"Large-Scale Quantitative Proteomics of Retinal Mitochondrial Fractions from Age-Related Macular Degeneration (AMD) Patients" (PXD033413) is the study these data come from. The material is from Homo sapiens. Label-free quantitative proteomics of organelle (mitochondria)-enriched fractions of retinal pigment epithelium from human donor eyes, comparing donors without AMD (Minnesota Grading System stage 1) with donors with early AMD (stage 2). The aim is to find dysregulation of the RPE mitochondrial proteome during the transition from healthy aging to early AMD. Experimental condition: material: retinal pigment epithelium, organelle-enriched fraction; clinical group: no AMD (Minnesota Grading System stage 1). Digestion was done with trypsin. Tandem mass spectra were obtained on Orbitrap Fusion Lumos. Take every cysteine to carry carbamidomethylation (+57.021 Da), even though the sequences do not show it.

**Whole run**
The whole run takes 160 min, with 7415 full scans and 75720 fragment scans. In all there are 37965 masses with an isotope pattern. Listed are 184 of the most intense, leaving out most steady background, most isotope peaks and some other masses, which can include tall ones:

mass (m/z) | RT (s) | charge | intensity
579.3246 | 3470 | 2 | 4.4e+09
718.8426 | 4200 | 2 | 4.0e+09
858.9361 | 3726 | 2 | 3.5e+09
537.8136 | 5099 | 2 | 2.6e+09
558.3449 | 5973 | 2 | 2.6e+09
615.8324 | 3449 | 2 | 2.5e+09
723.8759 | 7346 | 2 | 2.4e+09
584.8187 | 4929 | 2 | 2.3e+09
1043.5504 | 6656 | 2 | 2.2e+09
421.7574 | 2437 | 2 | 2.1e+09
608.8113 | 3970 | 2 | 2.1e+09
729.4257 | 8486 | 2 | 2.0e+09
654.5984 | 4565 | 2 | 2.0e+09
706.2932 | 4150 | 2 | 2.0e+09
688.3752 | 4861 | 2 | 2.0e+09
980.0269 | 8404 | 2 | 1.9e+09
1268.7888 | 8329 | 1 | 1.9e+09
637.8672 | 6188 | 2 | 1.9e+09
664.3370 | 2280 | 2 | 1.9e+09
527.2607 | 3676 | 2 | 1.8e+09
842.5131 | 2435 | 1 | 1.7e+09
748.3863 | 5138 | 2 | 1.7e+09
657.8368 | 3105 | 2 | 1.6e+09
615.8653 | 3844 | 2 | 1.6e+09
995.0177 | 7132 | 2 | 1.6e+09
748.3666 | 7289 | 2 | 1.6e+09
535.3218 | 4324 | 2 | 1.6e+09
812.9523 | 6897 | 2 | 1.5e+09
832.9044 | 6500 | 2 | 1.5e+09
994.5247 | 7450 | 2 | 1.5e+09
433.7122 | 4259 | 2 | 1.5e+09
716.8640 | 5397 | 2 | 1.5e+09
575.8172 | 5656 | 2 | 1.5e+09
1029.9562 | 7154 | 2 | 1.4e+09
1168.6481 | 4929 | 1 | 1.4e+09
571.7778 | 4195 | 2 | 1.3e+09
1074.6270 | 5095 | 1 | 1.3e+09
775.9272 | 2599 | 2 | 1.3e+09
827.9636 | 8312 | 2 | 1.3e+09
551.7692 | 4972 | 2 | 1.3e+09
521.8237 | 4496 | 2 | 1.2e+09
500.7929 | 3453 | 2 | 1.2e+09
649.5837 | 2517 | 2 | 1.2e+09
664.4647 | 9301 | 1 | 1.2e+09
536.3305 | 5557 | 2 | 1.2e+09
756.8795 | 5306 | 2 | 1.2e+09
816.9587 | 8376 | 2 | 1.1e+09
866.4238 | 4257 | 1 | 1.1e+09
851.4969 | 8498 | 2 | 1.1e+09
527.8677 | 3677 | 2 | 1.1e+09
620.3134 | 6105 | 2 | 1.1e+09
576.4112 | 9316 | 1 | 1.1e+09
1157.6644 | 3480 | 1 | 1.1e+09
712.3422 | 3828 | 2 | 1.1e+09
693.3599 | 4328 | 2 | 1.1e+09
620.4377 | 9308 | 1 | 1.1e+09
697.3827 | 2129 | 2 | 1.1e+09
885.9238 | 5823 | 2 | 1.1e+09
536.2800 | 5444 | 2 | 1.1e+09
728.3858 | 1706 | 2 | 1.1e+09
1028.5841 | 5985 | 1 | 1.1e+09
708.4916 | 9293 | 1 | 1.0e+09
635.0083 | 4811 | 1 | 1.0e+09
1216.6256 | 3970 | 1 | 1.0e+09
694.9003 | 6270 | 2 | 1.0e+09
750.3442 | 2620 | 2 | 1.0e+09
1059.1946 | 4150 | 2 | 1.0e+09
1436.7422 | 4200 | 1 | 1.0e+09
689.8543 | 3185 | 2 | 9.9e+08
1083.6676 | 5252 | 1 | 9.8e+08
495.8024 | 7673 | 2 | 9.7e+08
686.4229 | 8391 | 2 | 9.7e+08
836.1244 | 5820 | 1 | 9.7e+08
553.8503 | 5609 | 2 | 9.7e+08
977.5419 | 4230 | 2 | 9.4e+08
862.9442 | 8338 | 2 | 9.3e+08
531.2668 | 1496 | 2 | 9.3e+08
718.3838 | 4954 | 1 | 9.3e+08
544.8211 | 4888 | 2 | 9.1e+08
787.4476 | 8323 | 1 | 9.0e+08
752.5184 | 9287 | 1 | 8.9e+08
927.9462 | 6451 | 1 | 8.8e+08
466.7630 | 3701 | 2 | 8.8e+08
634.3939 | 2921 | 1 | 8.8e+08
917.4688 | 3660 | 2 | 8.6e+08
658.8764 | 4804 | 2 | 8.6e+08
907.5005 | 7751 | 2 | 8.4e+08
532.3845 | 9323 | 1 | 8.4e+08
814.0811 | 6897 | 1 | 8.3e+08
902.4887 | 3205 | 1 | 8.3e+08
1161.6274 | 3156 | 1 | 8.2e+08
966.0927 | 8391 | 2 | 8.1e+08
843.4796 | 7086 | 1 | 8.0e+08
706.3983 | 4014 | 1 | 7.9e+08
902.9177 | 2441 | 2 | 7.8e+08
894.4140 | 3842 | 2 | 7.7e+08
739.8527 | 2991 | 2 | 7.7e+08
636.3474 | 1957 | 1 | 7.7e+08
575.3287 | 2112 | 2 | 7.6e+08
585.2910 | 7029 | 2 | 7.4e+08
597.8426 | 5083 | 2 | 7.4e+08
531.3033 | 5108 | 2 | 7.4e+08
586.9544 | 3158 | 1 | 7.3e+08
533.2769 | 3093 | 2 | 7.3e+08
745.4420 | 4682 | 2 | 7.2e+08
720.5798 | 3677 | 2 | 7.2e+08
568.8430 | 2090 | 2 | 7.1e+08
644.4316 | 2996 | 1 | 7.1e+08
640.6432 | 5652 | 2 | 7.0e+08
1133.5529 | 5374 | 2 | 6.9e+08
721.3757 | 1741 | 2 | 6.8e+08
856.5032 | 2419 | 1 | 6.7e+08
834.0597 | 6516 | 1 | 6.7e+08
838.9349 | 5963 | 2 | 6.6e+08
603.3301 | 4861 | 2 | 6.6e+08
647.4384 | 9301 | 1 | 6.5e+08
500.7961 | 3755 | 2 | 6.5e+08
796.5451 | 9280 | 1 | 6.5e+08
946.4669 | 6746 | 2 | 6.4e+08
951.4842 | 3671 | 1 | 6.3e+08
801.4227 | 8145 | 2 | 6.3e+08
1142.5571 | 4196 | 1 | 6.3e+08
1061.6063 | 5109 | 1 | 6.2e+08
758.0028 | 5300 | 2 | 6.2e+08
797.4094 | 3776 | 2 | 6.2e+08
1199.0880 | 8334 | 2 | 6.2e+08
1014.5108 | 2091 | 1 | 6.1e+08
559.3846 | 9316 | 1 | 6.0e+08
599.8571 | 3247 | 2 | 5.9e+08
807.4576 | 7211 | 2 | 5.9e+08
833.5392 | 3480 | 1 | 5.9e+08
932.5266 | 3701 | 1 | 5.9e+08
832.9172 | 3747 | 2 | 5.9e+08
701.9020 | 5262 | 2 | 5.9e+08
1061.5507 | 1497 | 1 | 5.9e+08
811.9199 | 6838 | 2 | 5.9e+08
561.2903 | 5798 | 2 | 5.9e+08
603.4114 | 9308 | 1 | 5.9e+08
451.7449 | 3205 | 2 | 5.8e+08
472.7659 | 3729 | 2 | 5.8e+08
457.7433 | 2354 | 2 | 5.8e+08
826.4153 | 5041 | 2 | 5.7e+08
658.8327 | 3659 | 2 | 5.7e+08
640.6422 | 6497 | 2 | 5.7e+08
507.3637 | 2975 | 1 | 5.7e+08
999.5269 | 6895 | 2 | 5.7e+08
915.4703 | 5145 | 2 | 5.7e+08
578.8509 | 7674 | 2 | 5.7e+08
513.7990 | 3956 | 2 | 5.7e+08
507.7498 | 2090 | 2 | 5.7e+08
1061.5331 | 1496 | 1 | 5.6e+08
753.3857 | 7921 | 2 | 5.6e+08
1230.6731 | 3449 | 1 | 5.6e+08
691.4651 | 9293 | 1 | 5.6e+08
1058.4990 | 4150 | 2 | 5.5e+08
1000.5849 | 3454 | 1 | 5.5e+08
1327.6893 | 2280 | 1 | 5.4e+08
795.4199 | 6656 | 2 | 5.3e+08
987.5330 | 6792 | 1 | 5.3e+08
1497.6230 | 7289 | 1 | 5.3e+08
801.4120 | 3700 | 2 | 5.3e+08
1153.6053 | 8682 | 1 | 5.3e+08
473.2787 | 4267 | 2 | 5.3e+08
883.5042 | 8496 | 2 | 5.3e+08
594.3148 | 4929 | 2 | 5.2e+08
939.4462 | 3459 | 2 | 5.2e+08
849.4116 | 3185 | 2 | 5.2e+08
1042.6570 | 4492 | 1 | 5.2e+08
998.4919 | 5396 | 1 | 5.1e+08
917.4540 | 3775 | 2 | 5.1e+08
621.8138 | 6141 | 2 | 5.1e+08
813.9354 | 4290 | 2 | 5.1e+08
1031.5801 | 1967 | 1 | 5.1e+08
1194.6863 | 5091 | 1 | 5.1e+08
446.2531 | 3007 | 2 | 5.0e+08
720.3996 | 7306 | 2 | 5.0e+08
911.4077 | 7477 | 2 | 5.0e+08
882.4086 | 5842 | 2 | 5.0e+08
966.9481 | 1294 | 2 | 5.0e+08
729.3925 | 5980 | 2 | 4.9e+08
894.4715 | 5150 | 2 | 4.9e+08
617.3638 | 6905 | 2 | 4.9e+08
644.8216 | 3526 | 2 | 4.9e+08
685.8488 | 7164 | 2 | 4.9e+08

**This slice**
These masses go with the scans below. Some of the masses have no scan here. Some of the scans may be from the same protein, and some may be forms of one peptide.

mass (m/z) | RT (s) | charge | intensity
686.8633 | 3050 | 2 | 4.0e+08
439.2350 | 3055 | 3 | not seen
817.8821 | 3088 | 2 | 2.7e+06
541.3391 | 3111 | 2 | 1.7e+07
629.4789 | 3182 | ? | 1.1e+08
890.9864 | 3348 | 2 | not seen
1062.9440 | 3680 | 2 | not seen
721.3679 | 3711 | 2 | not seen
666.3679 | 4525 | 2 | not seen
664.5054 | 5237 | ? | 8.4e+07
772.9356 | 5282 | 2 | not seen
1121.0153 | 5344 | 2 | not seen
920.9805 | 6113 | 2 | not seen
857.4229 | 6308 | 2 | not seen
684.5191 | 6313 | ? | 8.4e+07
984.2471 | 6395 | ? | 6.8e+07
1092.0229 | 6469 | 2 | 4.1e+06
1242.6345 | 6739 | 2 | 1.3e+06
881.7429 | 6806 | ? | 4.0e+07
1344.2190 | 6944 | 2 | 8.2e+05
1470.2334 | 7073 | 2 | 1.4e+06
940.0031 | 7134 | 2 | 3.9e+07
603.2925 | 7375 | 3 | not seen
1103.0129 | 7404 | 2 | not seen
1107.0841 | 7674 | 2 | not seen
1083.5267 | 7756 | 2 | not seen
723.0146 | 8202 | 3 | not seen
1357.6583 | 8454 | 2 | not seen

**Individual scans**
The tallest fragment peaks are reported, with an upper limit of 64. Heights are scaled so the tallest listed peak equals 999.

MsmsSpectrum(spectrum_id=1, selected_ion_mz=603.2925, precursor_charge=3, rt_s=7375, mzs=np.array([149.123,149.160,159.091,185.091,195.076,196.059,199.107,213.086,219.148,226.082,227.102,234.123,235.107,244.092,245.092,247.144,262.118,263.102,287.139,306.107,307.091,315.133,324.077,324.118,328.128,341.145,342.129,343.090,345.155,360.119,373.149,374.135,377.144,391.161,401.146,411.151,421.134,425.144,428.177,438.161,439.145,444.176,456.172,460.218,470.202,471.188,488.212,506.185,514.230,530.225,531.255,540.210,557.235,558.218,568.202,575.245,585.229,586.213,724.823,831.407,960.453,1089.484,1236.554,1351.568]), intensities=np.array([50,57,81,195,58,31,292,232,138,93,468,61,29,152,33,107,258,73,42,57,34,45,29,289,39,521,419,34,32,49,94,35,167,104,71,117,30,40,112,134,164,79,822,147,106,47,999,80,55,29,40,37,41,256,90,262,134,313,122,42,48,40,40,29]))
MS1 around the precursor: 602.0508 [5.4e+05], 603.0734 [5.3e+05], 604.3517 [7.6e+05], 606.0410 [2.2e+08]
Top candidate: FVIPDFEEFTGHVDR
Assignment confidence: fairly confident, 90%
Other contenders: -
Interpreted peaks: y(7)+ = 831.41, y(8)+ = 960.45, y(9)+ = 1089.48, y(10)+ = 1236.55, y(11)+ = 1351.57, y(12)++ = 724.82, b(2)+ = 247.14, a(2)+ = 219.15

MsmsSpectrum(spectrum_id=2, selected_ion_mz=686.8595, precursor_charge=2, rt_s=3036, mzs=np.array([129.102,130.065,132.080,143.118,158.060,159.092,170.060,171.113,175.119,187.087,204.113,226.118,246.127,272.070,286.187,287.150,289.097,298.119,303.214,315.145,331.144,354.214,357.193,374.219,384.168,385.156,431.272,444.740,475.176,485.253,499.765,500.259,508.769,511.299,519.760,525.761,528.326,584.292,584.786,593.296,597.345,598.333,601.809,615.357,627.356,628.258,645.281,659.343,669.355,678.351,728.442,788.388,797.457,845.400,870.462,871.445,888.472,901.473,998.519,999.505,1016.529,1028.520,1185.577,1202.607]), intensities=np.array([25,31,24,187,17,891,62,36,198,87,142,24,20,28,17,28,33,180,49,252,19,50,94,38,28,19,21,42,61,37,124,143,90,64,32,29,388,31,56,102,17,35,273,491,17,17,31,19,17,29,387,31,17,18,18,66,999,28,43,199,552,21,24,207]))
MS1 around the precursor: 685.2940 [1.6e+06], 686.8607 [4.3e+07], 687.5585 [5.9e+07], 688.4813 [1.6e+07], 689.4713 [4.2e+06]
Top candidate: GIWQCLSPQKR
Assignment confidence: confident, 99%
Other contenders: -
Interpreted peaks: y(1)+ = 175.12, y(2)+ = 303.21, y(3)+ = 431.27, y(4)+ = 528.33, y(5)+ = 615.36, y(6)+ = 728.44, y(7)+ = 888.47, y(7)++ = 444.74, y(8)+ = 1016.53, y(8)++ = 508.77, y(9)+ = 1202.61, y(9)++ = 601.81, b(2)+ = 171.11, b(3)+ = 357.19, b(4)+ = 485.25, b(5)+ = 645.28, b(7)+ = 845.40, y(2)-NH3+ = 286.19, y(4)-NH3+ = 511.30, y(5)-H2O+ = 597.35, y(5)-NH3+ = 598.33, y(7)-H2O+ = 870.46, y(7)-NH3+ = 871.45, y(8)-H2O+ = 998.52, y(8)-NH3+ = 999.51, y(8)-H2O++ = 499.77, y(8)-NH3++ = 500.26, y(9)-NH3+ = 1185.58, y(9)-NH3++ = 593.30, b(5)-NH3+ = 628.26, a(2)+ = 143.12, parent-NH3++ = 678.35, int(PQ) = 226.12, int(WQ-CO) = 287.15, int(QC) = 289.10, int(WQ) = 315.15, int(PQK) = 354.21, int(WQC) = 475.18, imm. W = 159.09

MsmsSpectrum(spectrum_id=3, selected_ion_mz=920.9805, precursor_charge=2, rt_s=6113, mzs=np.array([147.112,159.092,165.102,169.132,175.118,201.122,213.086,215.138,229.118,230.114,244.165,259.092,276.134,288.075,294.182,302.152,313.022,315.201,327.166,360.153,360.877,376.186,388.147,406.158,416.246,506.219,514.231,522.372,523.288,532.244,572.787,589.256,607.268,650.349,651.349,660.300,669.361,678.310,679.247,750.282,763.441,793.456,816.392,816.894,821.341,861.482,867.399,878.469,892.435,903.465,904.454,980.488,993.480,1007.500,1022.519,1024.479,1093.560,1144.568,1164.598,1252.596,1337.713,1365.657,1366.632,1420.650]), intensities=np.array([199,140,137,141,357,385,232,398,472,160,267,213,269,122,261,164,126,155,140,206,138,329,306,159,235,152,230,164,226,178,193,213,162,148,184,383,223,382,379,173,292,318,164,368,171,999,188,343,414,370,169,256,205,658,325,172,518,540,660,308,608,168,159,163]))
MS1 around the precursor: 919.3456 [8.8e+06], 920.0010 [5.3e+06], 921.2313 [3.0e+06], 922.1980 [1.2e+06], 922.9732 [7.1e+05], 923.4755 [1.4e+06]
Top candidate: DLFQPEHLPLQTQFK
Assignment confidence: confident, 99%
Other contenders: -
Interpreted peaks: y(1)+ = 147.11, y(2)+ = 294.18, y(4)+ = 523.29, y(5)+ = 651.35, y(7)+ = 861.48, y(11)+ = 1337.71, y(11)++ = 669.36, b(2)+ = 229.12, b(3)+ = 376.19, b(7)+ = 867.40, b(8)+ = 980.49, a(2)+ = 201.12

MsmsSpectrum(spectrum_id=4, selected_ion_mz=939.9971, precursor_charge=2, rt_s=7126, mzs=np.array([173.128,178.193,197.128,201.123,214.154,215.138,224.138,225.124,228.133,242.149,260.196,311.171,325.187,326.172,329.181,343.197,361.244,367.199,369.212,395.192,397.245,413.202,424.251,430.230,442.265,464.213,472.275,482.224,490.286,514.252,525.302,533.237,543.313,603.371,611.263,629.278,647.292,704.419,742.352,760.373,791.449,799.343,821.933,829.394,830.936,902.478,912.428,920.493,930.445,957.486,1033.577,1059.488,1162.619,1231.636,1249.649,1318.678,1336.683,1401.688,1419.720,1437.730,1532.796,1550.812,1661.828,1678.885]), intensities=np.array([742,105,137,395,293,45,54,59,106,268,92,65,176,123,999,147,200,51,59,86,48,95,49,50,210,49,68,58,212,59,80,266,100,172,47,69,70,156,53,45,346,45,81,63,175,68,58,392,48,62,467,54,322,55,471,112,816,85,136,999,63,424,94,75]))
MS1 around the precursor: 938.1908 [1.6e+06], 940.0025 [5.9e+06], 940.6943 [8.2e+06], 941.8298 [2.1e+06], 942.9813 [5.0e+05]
Top candidate: TVQLTSSELESTLETLK
Assignment confidence: confident, 99%
Other contenders: -
Interpreted peaks: y(2)+ = 260.20, y(3)+ = 361.24, y(4)+ = 490.29, y(5)+ = 603.37, y(6)+ = 704.42, y(7)+ = 791.45, y(8)+ = 920.49, y(9)+ = 1033.58, y(10)+ = 1162.62, y(11)+ = 1249.65, y(12)+ = 1336.68, y(13)+ = 1437.73, y(14)+ = 1550.81, y(15)+ = 1678.89, b(2)+ = 201.12, b(3)+ = 329.18, b(4)+ = 442.27, b(5)+ = 543.31, y(4)-H2O+ = 472.28, y(8)-H2O+ = 902.48, y(11)-H2O+ = 1231.64, y(12)-H2O+ = 1318.68, y(13)-H2O+ = 1419.72, y(14)-H2O+ = 1532.80, y(15)-H2O++ = 830.94, b(3)-H2O+ = 311.17, b(4)-H2O+ = 424.25, b(5)-H2O+ = 525.30, b(8)-NH3+ = 829.39, a(2)+ = 173.13, int(LT-H2O) = 197.13, int(QL-CO) = 214.15, int(LT) = 215.14, int(VQ) = 228.13, int(QL) = 242.15, int(QLT-H2O) = 325.19, int(QLT) = 343.20, int(QLTS) = 430.23

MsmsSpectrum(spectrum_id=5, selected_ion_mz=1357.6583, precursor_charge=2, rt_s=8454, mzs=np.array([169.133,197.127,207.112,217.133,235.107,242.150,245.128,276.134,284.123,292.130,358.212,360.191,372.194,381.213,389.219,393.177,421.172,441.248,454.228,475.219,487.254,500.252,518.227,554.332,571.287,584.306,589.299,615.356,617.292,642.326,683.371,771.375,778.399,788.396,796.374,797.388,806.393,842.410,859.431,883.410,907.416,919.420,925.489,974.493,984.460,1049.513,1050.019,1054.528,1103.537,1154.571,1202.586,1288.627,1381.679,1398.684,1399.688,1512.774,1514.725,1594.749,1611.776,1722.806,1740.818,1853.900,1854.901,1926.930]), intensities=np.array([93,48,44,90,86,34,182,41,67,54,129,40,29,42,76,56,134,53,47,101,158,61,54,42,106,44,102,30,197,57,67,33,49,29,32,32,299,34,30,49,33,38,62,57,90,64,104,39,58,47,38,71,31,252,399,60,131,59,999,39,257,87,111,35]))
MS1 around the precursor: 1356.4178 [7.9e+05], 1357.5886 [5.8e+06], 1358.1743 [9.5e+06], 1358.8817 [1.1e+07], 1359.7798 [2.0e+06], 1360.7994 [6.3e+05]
Top candidate: YAGEPVPFIEPPESFEFYAQQLR
Assignment confidence: confident, 99%
Other contenders: -
Interpreted peaks: y(5)+ = 615.36, y(7)+ = 925.49, y(8)+ = 1054.53, y(10)+ = 1288.63, y(12)+ = 1514.73, y(13)+ = 1611.78, y(13)++ = 806.39, y(14)+ = 1740.82, y(15)+ = 1853.90, y(17)++ = 1049.51, b(2)+ = 235.11, b(3)+ = 292.13, b(4)+ = 421.17, b(5)+ = 518.23, b(6)+ = 617.29, b(9)+ = 974.49, b(10)+ = 1103.54, y(13)-NH3+ = 1594.75, y(13)-H2O++ = 797.39, y(14)-H2O+ = 1722.81, a(2)+ = 207.11, a(4)+ = 393.18, a(6)+ = 589.30, int(PV-CO) = 169.13, int(PV) = 197.13, int(PF-CO) = 217.13, int(QL) = 242.15, int(PF) = 245.13, int(GEP) = 284.12, int(PFI) = 358.21, int(PVPF) = 441.25, int(PFIE) = 487.25, int(PVPFI) = 554.33, int(PFIEP) = 584.31, int(PVPFIE) = 683.37, y(17)++ M+1 = 1050.02, y(15)+ M+1 = 1854.90

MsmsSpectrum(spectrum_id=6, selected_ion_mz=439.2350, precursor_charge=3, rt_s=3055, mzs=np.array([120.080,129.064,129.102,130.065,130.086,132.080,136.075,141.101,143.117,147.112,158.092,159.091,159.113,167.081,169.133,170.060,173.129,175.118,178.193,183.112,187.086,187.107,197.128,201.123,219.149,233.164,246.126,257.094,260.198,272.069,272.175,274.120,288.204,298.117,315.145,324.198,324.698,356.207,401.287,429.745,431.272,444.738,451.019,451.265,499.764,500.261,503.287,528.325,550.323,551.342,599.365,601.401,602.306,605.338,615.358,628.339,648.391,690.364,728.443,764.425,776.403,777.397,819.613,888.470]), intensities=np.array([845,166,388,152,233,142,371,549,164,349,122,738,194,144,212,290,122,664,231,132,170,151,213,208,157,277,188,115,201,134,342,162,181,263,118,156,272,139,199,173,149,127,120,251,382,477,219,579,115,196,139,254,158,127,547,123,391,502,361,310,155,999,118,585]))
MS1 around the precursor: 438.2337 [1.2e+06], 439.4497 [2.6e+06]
Relative to scan 2, the neutral mass is about 57.02 Da lighter. The peaks in common include that scan's y(1)+, y(3)+, y(4)+, y(5)+, y(6)+, y(7)+ and y(7)++.
Top candidate: IWQCLSPQKR
Assignment confidence: confident, 99%
Other contenders: -
Interpreted peaks: y(1)+ = 175.12, y(3)+ = 431.27, y(4)+ = 528.33, y(5)+ = 615.36, y(6)+ = 728.44, y(7)+ = 888.47, y(7)++ = 444.74, y(1)-NH3+ = 158.09, y(6)-NH3++ = 356.21, y(8)-H2O++ = 499.76, y(8)-NH3++ = 500.26, a(2)+ = 272.18, imm. W = 159.09

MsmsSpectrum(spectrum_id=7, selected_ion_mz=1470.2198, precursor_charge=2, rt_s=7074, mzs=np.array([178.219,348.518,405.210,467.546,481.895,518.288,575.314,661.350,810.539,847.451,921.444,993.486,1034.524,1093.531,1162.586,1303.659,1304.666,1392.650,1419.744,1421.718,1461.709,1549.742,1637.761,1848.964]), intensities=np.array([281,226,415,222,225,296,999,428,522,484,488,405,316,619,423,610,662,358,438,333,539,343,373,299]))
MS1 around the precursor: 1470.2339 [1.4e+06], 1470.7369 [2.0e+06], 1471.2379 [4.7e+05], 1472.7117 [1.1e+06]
Top candidate: VPVLDHWWQTETGSPITASCVGLGNSK
Assignment confidence: fairly confident, 90%
Other contenders: -
Interpreted peaks: y(4)+ = 405.21, y(5)+ = 518.29, y(6)+ = 575.31, y(9)+ = 921.44, y(11)+ = 1093.53, y(13)+ = 1303.66, b(7)+ = 847.45, b(13)+ = 1549.74, parent-NH3++ = 1461.71, y(13)+ M+1 = 1304.67

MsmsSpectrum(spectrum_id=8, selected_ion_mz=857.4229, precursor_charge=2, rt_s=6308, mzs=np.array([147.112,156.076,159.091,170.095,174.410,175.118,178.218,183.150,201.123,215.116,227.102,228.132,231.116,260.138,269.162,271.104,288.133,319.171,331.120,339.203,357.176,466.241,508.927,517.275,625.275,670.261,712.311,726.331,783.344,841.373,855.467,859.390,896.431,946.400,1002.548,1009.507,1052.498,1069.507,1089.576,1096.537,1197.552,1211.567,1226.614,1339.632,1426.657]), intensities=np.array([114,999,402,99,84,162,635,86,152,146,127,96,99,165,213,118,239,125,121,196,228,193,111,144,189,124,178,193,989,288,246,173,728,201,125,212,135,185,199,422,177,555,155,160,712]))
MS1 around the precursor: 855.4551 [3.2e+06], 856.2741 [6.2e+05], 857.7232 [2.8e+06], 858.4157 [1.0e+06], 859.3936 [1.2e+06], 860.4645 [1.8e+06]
Top candidate: EVQMHSFPLQFTLH
Assignment confidence: confident, 99%
Other contenders: -
Interpreted peaks: y(1)+ = 156.08, y(2)+ = 269.16, y(4)+ = 517.28, y(7)+ = 855.47, y(8)+ = 1002.55, y(9)+ = 1089.58, y(10)+ = 1226.61, b(3)+ = 357.18, b(5)+ = 625.28, b(6)+ = 712.31, b(7)+ = 859.39, b(9)+ = 1069.51, b(10)+ = 1197.55, b(7)-H2O+ = 841.37, b(9)-NH3+ = 1052.50, a(2)+ = 201.12, int(PLQ) = 339.20

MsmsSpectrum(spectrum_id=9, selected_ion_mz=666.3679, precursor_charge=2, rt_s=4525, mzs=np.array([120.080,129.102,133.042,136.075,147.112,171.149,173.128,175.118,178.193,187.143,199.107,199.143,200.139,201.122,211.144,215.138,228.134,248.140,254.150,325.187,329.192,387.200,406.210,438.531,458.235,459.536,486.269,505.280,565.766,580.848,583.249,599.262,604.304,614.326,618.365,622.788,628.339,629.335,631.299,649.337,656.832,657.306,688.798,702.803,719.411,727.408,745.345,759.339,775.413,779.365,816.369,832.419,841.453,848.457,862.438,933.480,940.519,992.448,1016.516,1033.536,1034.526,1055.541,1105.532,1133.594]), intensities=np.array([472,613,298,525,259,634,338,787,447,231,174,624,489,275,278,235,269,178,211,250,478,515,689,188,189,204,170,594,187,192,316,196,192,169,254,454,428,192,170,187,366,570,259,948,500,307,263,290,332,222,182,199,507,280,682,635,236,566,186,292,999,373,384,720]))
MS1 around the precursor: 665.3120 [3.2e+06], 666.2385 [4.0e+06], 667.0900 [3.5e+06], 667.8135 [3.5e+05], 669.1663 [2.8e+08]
Top candidate: VVVTASFGIEPGR
Assignment confidence: confident, 99%
Other contenders: -
Interpreted peaks: y(1)+ = 175.12, y(3)+ = 329.19, y(4)+ = 458.24, y(6)+ = 628.34, y(7)+ = 775.41, y(8)+ = 862.44, y(9)+ = 933.48, y(10)+ = 1034.53, y(11)+ = 1133.59, b(2)+ = 199.14, y(10)-H2O+ = 1016.52, a(2)+ = 171.15, imm. F = 120.08
Likely also present: NLLCLDVSENR/2 at m/z 666.83, with b(2)+ = 228.13, y(5)+ = 604.30, y(7)+ = 832.42, y(8)+ = 992.45, y(9)+ = 1105.53

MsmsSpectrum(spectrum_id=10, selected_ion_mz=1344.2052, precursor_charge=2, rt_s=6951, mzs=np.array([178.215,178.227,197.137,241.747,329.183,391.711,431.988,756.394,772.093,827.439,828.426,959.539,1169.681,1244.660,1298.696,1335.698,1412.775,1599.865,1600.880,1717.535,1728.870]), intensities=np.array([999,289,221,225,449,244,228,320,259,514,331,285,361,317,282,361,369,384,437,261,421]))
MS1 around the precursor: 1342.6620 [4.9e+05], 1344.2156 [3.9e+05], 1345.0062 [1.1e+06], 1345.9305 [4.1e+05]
Against scan 4, the neutral mass is about 808.42 Da heavier. Shared peaks include scan 4's b(3)+. Moved by the same mass: that scan's y(3)+ to 1169.68 (y(10)+ here), y(4)+ to 1298.70 (y(11)+ here), y(7)+ to 1599.87 (y(14)+ here).
Top candidate: TVQLTSSELESTLETLKAENQPIR
Assignment confidence: fairly confident, 90%
Other contenders: -
Interpreted peaks: y(6)+ = 756.39, y(7)+ = 827.44, y(10)+ = 1169.68, y(11)+ = 1298.70, y(14)+ = 1599.87, b(3)+ = 329.18, b(8)-H2O+ = 828.43, parent-NH3++ = 1335.70, y(14)+ M+1 = 1600.88

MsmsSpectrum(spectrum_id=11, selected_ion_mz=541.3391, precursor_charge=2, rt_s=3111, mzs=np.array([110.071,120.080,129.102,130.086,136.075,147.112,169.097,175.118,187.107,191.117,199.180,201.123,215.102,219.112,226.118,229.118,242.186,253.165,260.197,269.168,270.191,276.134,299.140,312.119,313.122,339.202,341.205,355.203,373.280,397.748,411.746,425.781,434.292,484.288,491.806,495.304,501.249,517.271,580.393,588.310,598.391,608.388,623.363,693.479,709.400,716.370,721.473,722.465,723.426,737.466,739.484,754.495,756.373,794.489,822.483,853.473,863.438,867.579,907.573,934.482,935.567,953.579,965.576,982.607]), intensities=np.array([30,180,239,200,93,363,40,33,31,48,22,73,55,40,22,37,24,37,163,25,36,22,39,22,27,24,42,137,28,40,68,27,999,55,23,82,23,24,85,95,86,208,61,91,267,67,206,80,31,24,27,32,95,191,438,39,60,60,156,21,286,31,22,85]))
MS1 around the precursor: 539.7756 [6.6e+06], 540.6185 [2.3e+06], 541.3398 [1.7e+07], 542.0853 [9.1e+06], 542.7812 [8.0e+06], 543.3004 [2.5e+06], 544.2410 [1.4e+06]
Top candidate: VDIRPQLLK
Assignment confidence: confident, 99%
Other contenders: -
Interpreted peaks: y(1)+ = 147.11, y(2)+ = 260.20, y(3)+ = 373.28, y(5)+ = 598.39, y(6)+ = 754.50, y(7)+ = 867.58, y(7)++ = 434.29, y(8)+ = 982.61, y(8)++ = 491.81, b(2)+ = 215.10, b(4)+ = 484.29, b(6)+ = 709.40, b(6)++ = 355.20, b(7)+ = 822.48, b(7)++ = 411.75, b(8)+ = 935.57, y(1)-H2O+ = 129.10, y(1)-NH3+ = 130.09, y(2)-H2O+ = 242.19, y(6)-NH3+ = 737.47, y(7)-NH3++ = 425.78, y(8)-NH3+ = 965.58, a(2)+ = 187.11, a(7)+ = 794.49, a(8)+ = 907.57, int(DI-CO) = 201.12, int(PQ) = 226.12, int(DI) = 229.12, int(IR) = 270.19, int(PQL) = 339.20, int(IRPQ) = 495.30
Likely also present: FAFQAEVNR/2 at m/z 541.27, with y(1)+ = 175.12, b(2)+ = 219.11, y(4)+ = 517.27, y(5)+ = 588.31, y(6)+ = 716.37, y(7)+ = 863.44

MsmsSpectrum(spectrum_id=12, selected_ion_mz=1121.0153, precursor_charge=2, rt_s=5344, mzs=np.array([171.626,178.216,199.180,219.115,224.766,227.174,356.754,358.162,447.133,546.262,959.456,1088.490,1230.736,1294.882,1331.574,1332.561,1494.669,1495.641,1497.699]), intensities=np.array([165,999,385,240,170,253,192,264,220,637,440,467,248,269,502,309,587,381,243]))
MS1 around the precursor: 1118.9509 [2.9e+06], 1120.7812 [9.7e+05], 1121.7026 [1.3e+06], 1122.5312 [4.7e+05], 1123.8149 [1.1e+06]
Top candidate: LLIDEYYNEEGLQN[Deamidated]GEGQR
Assignment confidence: fairly confident, 90%
Other contenders: -
Interpreted peaks: y(5)+ = 546.26, y(9)+ = 959.46, y(10)+ = 1088.49, y(12)+ = 1331.57, b(2)+ = 227.17, a(2)+ = 199.18, int(IDE) = 358.16

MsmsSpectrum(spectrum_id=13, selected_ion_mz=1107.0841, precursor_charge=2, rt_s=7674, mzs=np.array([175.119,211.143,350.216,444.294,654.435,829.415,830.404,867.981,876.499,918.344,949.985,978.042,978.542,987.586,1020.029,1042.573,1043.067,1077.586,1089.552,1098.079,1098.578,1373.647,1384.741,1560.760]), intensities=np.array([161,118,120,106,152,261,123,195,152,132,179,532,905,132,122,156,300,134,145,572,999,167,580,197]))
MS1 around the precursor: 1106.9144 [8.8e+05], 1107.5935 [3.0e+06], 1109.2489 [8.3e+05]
Top candidate: EEGFPIRPHYFWPLLVGR
Assignment confidence: fairly confident, 90%
Other contenders: -
Interpreted peaks: y(1)+ = 175.12, y(4)+ = 444.29, y(6)+ = 654.44, y(8)+ = 987.59, y(11)+ = 1384.74, y(16)++ = 978.04, y(17)++ = 1042.57, b(7)+ = 829.42, b(11)+ = 1373.65, b(17)++ = 1020.03, parent-H2O++ = 1098.08, parent-NH3++ = 1098.58, int(PI) = 211.14, y(16)++ M+1 = 978.54, y(17)++ M+1 = 1043.07

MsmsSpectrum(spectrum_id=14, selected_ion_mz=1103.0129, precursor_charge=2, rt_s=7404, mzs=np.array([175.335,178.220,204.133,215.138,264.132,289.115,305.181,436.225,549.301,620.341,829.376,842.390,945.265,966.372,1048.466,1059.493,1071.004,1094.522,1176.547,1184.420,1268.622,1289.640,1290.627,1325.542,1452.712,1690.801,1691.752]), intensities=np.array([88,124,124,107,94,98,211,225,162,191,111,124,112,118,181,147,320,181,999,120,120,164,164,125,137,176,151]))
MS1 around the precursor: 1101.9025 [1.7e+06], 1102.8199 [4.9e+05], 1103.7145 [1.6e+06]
Top candidate: KADCTITM[Oxidation]ADSDFLALMTGK
Assignment confidence: fairly confident, 90%
Other contenders: -
Interpreted peaks: y(2)+ = 204.13, y(3)+ = 305.18, y(4)+ = 436.23, y(5)+ = 549.30, y(6)+ = 620.34, y(12)+ = 1268.62, b(12)+ = 1325.54, parent-NH3++ = 1094.52

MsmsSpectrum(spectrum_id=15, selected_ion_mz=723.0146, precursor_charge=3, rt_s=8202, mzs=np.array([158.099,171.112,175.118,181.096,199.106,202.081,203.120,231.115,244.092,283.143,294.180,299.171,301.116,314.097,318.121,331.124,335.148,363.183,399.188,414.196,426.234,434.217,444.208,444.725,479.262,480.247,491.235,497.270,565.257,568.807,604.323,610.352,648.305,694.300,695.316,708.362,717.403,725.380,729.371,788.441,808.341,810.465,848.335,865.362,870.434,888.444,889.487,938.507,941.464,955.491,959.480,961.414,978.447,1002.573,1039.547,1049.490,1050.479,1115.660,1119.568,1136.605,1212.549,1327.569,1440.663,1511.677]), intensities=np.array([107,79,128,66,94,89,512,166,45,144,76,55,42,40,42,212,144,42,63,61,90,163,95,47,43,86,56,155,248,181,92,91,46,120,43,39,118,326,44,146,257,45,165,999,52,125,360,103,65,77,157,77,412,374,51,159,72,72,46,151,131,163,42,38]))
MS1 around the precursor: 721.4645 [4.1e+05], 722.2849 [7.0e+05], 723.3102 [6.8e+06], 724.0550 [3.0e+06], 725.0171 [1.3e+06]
Top candidate: MVPTINAIN[Deamidated]YALGNEMVCR
Assignment confidence: fairly confident, 95%
Other contenders: -
Interpreted peaks: y(1)+ = 175.12, y(2)+ = 335.15, y(3)+ = 434.22, y(4)+ = 565.26, y(5)+ = 694.30, y(6)+ = 808.34, y(7)+ = 865.36, y(8)+ = 978.45, y(9)+ = 1049.49, y(10)+ = 1212.55, y(11)+ = 1327.57, y(12)+ = 1440.66, y(13)+ = 1511.68, b(2)+ = 231.12, b(9)+ = 955.49, y(2)-NH3+ = 318.12, y(7)-NH3+ = 848.34, y(8)-NH3+ = 961.41, a(2)+ = 203.12, int(LG) = 171.11, int(PT-H2O) = 181.10, int(PT) = 199.11, int(NE) = 244.09, int(INA) = 299.17, int(GNE) = 301.12, int(NAIN[Deamidated]) = 414.20, int(PTIN) = 426.23, int(PTINA) = 497.27, int(PTINAI) = 610.35

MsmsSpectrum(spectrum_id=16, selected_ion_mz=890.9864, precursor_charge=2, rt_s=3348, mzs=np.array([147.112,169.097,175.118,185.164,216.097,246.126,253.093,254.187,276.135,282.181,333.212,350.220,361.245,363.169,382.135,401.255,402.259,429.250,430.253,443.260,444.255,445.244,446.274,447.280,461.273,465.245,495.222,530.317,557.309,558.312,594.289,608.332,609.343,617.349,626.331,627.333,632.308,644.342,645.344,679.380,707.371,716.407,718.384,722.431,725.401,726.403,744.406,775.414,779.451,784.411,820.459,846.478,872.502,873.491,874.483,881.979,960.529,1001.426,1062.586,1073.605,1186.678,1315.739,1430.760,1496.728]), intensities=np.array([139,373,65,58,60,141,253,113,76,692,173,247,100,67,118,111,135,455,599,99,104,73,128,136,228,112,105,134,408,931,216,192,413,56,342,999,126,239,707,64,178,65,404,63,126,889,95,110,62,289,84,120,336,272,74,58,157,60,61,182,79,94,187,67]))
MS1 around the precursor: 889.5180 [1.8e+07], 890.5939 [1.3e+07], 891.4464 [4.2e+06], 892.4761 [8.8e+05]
Top candidate: no confident match

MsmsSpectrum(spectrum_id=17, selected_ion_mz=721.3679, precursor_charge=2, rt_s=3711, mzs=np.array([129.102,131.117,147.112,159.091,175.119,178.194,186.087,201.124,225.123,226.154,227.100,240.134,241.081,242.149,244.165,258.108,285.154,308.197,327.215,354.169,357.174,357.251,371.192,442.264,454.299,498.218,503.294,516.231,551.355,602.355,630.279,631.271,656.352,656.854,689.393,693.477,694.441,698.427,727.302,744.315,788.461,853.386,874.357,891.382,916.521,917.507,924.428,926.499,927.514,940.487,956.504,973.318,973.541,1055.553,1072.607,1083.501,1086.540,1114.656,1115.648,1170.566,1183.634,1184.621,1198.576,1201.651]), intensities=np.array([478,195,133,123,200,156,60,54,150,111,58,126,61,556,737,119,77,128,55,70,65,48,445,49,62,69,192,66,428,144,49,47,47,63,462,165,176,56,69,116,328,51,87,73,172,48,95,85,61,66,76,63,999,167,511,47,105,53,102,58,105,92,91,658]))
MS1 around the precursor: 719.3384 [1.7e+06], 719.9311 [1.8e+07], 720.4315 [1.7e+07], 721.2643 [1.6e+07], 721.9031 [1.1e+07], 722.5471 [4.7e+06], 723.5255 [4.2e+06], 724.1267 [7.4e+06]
Top candidate: [Acetyl]-SEKENNFPPLPK
Assignment confidence: confident, 99%
Other contenders: -
Interpreted peaks: y(1)+ = 147.11, y(2)+ = 244.17, y(3)+ = 357.25, y(4)+ = 454.30, y(5)+ = 551.36, y(6)+ = 698.43, y(8)+ = 926.50, y(9)+ = 1055.55, y(10)+ = 1183.63, y(11)++ = 656.85, b(4)+ = 516.23, b(5)+ = 630.28, b(6)+ = 744.32, b(7)+ = 891.38, b(10)+ = 1198.58, y(1)-H2O+ = 129.10, y(2)-H2O+ = 226.15, b(2)-H2O+ = 241.08, b(4)-H2O+ = 498.22, b(6)-NH3+ = 727.30, b(7)-NH3+ = 874.36, int(PPL) = 308.20
Likely also present: LQEVGQVSVSLQR/2 at m/z 721.90, with y(1)+ = 175.12, b(2)+ = 242.15, b(3)+ = 371.19, y(4)+ = 503.29, y(6)+ = 689.39, y(7)+ = 788.46, y(8)+ = 916.52, y(9)+ = 973.54, y(10)+ = 1072.61, y(11)+ = 1201.65

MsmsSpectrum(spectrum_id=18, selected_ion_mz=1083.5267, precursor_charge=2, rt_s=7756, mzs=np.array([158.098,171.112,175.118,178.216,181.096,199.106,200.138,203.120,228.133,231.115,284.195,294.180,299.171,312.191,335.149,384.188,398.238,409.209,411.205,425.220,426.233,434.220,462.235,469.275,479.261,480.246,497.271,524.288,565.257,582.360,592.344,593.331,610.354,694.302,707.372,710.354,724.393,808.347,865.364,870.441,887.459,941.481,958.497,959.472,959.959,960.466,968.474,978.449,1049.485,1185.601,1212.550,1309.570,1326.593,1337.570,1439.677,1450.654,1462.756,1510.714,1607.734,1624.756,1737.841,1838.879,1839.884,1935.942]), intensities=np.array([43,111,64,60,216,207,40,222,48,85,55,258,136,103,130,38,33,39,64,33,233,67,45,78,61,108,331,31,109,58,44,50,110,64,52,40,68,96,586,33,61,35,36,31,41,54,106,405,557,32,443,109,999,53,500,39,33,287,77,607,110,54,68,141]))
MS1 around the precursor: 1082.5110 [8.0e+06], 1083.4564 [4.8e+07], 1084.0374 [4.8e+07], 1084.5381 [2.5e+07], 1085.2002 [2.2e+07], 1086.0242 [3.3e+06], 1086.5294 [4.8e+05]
Relative to scan 15, this peptide measures about 0.98 Da lighter. Shared peaks include that scan's y(3)+, y(4)+, y(5)+, y(6)+, y(7)+, y(8)+, y(9)+ and y(10)+. Shifted by that mass: that scan's y(11)+ to 1326.59, y(12)+ to 1439.68, y(13)+ to 1510.71.
Top candidate: MVPTINAINYALGNEMVCR
Assignment confidence: confident, 99%
Other contenders: -
Interpreted peaks: y(1)+ = 175.12, y(2)+ = 335.15, y(3)+ = 434.22, y(4)+ = 565.26, y(5)+ = 694.30, y(6)+ = 808.35, y(7)+ = 865.36, y(8)+ = 978.45, y(9)+ = 1049.49, y(10)+ = 1212.55, y(11)+ = 1326.59, y(12)+ = 1439.68, y(13)+ = 1510.71, y(14)+ = 1624.76, y(15)+ = 1737.84, y(16)+ = 1838.88, y(17)+ = 1935.94, y(17)++ = 968.47, b(2)+ = 231.12, y(11)-NH3+ = 1309.57, y(14)-NH3+ = 1607.73, y(17)-H2O++ = 959.47, y(17)-NH3++ = 959.96, b(4)-H2O+ = 411.21, b(5)-H2O+ = 524.29, b(7)-NH3+ = 710.35, a(2)+ = 203.12, int(LG) = 171.11, int(PT-H2O) = 181.10, int(PT) = 199.11, int(IN-CO) = 200.14, int(IN) = 228.13, int(PTI-H2O) = 294.18, int(INA) = 299.17, int(PTI) = 312.19, int(PTIN) = 426.23, int(AINY) = 462.24, int(PTINA) = 497.27, int(PTINAI) = 610.35, y(17)-NH3++ M+1 = 960.47, y(16)+ M+1 = 1839.88

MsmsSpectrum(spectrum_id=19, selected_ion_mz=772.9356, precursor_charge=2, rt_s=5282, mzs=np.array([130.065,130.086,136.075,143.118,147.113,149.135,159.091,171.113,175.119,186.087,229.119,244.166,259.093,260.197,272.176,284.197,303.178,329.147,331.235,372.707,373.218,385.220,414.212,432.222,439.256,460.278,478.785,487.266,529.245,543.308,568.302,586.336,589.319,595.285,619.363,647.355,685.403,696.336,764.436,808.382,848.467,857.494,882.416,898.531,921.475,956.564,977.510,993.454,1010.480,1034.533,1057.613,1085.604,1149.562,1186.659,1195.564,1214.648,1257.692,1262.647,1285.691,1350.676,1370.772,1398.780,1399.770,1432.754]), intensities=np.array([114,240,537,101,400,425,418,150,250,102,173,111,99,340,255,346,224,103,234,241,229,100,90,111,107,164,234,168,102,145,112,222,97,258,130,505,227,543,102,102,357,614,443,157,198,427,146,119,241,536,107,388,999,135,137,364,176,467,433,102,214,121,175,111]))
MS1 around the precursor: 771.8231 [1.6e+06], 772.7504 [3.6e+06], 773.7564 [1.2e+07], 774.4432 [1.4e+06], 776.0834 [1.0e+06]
Top candidate: RVEYVPLVEEALK
Assignment confidence: confident, 99%
Other contenders: -
Interpreted peaks: y(1)+ = 147.11, y(2)+ = 260.20, y(3)+ = 331.24, y(4)+ = 460.28, y(5)+ = 589.32, y(8)+ = 898.53, b(3)+ = 385.22, b(5)+ = 647.36, b(6)++ = 372.71, b(7)+ = 857.49, b(8)+ = 956.56, b(8)++ = 478.79, b(9)+ = 1085.60, b(9)++ = 543.31, b(10)+ = 1214.65, b(11)+ = 1285.69, b(12)+ = 1398.78, y(1)-NH3+ = 130.09, y(12)-H2O+ = 1370.77, a(5)+ = 619.36, a(9)+ = 1057.61, a(10)+ = 1186.66, a(11)+ = 1257.69, parent-NH3++ = 764.44, int(PLVE) = 439.26, int(PLVEE) = 568.30, imm. Y = 136.08
Likely also present: IGIIDGEYVVNPTR/2 at m/z 773.42, with b(2)+ = 171.11, y(1)+ = 175.12, b(3)+ = 284.20, y(4)+ = 487.27, y(5)+ = 586.34, y(6)+ = 685.40, y(7)+ = 848.47, y(8)+ = 977.51, y(9)+ = 1034.53, y(10)+ = 1149.56, y(11)+ = 1262.65, y(13)+ = 1432.75

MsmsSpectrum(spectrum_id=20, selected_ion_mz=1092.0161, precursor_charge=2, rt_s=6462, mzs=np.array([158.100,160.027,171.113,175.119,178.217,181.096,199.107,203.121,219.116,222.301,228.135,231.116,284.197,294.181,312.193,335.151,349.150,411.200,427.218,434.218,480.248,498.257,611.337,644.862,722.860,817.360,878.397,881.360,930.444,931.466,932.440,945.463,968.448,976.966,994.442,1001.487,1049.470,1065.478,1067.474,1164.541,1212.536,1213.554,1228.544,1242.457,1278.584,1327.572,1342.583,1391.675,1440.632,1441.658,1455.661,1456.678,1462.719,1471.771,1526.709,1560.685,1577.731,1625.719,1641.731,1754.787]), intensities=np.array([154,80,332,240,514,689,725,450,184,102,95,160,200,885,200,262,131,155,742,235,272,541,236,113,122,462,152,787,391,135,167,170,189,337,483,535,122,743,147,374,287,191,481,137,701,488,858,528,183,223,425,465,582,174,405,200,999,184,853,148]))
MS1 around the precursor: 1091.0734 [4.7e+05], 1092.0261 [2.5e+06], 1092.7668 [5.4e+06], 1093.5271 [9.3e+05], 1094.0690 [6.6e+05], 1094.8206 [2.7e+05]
Compared with scan 15, this peptide measures about 16.00 Da heavier. Recurring here: scan 15's b(2)+, y(1)+, y(2)+ and y(3)+. Moved by the same mass: that scan's y(7)+ to 881.36, y(8)+ to 994.44, y(9)+ to 1065.48, y(10)+ to 1228.54.
Top candidate: MVPTIN[Deamidated]AINYALGNEM[Oxidation]VCR
Assignment confidence: confident, 99%
Other contenders: -
Interpreted peaks: y(1)+ = 175.12, y(2)+ = 335.15, y(3)+ = 434.22, y(7)+ = 881.36, y(8)+ = 994.44, y(9)+ = 1065.48, y(10)+ = 1228.54, y(11)+ = 1342.58, y(12)+ = 1455.66, y(13)+ = 1526.71, y(14)+ = 1641.73, y(17)++ = 976.97, b(2)+ = 231.12, y(7)-CH4SO+ = 817.36, y(8)-CH4SO+ = 930.44, y(9)-CH4SO+ = 1001.49, y(10)-CH4SO+ = 1164.54, y(11)-CH4SO+ = 1278.58, y(12)-CH4SO+ = 1391.68, y(14)-CH4SO+ = 1577.73, y(17)-NH3++ = 968.45, a(2)+ = 203.12, int(PTI-H2O) = 294.18, int(PTI) = 312.19, int(NYA) = 349.15, int(PTIN[Deamidated]) = 427.22, int(PTIN[Deamidated]A) = 498.26, int(PTIN[Deamidated]AI) = 611.34

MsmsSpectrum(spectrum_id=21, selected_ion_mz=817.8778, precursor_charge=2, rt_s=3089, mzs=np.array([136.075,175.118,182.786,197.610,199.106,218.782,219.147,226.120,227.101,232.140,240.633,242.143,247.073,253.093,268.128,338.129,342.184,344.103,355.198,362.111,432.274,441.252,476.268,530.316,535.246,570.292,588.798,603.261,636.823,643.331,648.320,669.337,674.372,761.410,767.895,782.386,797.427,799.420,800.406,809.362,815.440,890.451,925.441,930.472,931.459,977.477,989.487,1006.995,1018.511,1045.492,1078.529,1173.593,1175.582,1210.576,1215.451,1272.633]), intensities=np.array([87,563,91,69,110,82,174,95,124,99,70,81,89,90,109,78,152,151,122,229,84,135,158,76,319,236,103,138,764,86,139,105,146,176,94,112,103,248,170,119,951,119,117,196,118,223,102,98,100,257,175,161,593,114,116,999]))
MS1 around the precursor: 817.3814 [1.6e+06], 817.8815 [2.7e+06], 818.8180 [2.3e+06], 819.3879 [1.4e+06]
Top candidate: MDTNKDDPELMLGR
Assignment confidence: confident, 99%
Other contenders: -
Interpreted peaks: y(1)+ = 175.12, y(2)+ = 232.14, y(4)+ = 476.27, y(7)+ = 815.44, y(8)+ = 930.47, y(9)+ = 1045.49, y(10)+ = 1173.59, b(2)+ = 247.07, y(7)-H2O+ = 797.43, parent-NH3++ = 809.36
Likely also present: NSCPPTSELLGTSDR/2 at m/z 817.38, with b(3)+ = 362.11, y(5)+ = 535.25, y(7)+ = 761.41, y(8)+ = 890.45, y(10)+ = 1078.53, y(11)+ = 1175.58, y(12)+ = 1272.63

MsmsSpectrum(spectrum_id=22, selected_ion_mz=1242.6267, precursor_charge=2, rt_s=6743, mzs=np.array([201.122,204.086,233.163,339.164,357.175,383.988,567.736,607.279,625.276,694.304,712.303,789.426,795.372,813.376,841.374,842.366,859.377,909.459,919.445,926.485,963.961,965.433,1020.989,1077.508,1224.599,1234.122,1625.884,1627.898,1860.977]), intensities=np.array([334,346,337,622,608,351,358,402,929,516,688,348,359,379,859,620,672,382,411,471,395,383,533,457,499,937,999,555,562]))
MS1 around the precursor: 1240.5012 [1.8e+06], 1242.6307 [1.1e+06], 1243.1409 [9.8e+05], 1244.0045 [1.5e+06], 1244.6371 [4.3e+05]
Relative to scan 8, the neutral mass is about 770.41 Da heavier. Shared peaks include that scan's b(3)+, b(5)+, b(6)+ and b(7)+. Moved by the same mass: scan 8's y(1)+ to 926.49 (y(8)+ here), y(7)+ to 1625.88 (y(14)+ here).
Top candidate: EVQMHSFPLQFTLHCALLANK
Assignment confidence: fairly confident, 90%
Other contenders: -
Interpreted peaks: y(7)+ = 789.43, y(8)+ = 926.49, y(14)+ = 1625.88, b(3)+ = 357.18, b(5)+ = 625.28, b(6)+ = 712.30, b(7)+ = 859.38, b(16)++ = 963.96, y(8)-NH3+ = 909.46, b(3)-H2O+ = 339.16, b(6)-H2O+ = 694.30, b(7)-H2O+ = 841.37, a(2)+ = 201.12, parent-NH3++ = 1234.12

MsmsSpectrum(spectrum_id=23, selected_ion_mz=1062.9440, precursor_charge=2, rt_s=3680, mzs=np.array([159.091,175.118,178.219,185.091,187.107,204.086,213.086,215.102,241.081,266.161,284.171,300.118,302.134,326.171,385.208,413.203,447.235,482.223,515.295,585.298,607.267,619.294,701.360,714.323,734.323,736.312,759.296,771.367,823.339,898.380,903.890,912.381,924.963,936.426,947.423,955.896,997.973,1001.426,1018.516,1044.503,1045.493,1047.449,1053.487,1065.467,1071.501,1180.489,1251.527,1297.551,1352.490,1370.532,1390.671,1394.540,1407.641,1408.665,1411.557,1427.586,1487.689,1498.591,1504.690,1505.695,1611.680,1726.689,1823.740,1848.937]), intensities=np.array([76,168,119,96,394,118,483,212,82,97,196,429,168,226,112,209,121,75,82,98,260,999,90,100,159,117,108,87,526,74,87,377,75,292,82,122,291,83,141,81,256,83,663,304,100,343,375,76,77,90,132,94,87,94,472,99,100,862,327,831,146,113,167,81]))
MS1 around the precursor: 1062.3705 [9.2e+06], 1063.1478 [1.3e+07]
Top candidate: DVSPDLSCADEISECYHK
Assignment confidence: confident, 99%
Other contenders: -
Interpreted peaks: y(2)+ = 284.17, y(3)+ = 447.24, y(4)+ = 607.27, y(5)+ = 736.31, y(6)+ = 823.34, y(7)+ = 936.43, y(8)+ = 1065.47, y(9)+ = 1180.49, y(10)+ = 1251.53, y(11)+ = 1411.56, y(12)+ = 1498.59, y(13)+ = 1611.68, y(14)+ = 1726.69, y(15)+ = 1823.74, y(15)++ = 912.38, y(16)++ = 955.90, b(2)+ = 215.10, b(3)+ = 302.13, b(7)+ = 714.32, y(2)-H2O+ = 266.16, y(8)-H2O+ = 1047.45, y(11)-NH3+ = 1394.54, a(2)+ = 187.11, int(SP) = 185.09, int(PD) = 213.09, int(SPD) = 300.12, int(PDL) = 326.17, int(SPDL) = 413.20

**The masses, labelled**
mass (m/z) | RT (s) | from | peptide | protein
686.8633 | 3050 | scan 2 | GIWQCLSPQKR | RGR
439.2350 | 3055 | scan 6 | IWQCLSPQKR | RGR
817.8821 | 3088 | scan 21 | MDTNKDDPELMLGR | MTOR
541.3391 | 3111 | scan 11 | VDIRPQLLK | HP1BP3
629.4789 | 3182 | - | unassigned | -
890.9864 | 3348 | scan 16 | unassigned | -
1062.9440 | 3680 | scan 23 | DVSPDLSCADEISECYHK | CLCC1
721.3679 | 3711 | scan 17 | [Acetyl]-SEKENNFPPLPK | SCAMP4
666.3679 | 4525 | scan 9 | VVVTASFGIEPGR | ACSS3
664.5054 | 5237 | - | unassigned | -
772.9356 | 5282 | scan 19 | RVEYVPLVEEALK | ACSS3
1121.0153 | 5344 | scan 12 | LLIDEYYNEEGLQN[Deamidated]GEGQR | EPB42
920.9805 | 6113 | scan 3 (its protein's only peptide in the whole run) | DLFQPEHLPLQTQFK | NECTIN3 (rests on one peptide)
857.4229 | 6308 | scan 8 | EVQMHSFPLQFTLH | LRPPRC
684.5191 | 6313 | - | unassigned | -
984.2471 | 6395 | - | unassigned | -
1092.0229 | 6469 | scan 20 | MVPTIN[Deamidated]AINYALGNEM[Oxidation]VCR | RGR
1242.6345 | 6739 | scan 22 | EVQMHSFPLQFTLHCALLANK | LRPPRC
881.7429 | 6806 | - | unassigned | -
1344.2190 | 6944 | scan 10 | TVQLTSSELESTLETLKAENQPIR | LRPPRC
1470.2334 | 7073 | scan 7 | VPVLDHWWQTETGSPITASCVGLGNSK | ACSS3
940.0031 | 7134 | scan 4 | TVQLTSSELESTLETLK | LRPPRC
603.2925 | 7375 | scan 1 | FVIPDFEEFTGHVDR | GLS2
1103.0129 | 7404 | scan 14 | KADCTITM[Oxidation]ADSDFLALMTGK | SCP2
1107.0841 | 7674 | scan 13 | EEGFPIRPHYFWPLLVGR | LRPPRC
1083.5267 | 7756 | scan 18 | MVPTINAINYALGNEMVCR | RGR
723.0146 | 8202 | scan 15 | MVPTINAIN[Deamidated]YALGNEMVCR | RGR
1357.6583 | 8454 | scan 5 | YAGEPVPFIEPPESFEFYAQQLR | LRPPRC

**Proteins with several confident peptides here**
- Scans 2, 6, 15, 18 and 20: 3 peptides of RPE-retinal G protein-coupled receptor (RGR, P47804). These scans cover residues 256-285 of its 291 residues.
- Scans 4, 5, 8, 10, 13 and 22: 6 peptides of Leucine-rich PPR motif-containing protein, mitochondrial (LRPPRC, P42704). These scans cover residues 399-419, 432-449, 656-679 and 1365-1387 of its 1394 residues.
- Scans 7, 9 and 19: 3 peptides of Acyl-CoA synthetase short-chain family member 3, mitochondrial (ACSS3, Q9H6R3). These scans cover residues 218-243 and 442-468 of its 686 residues.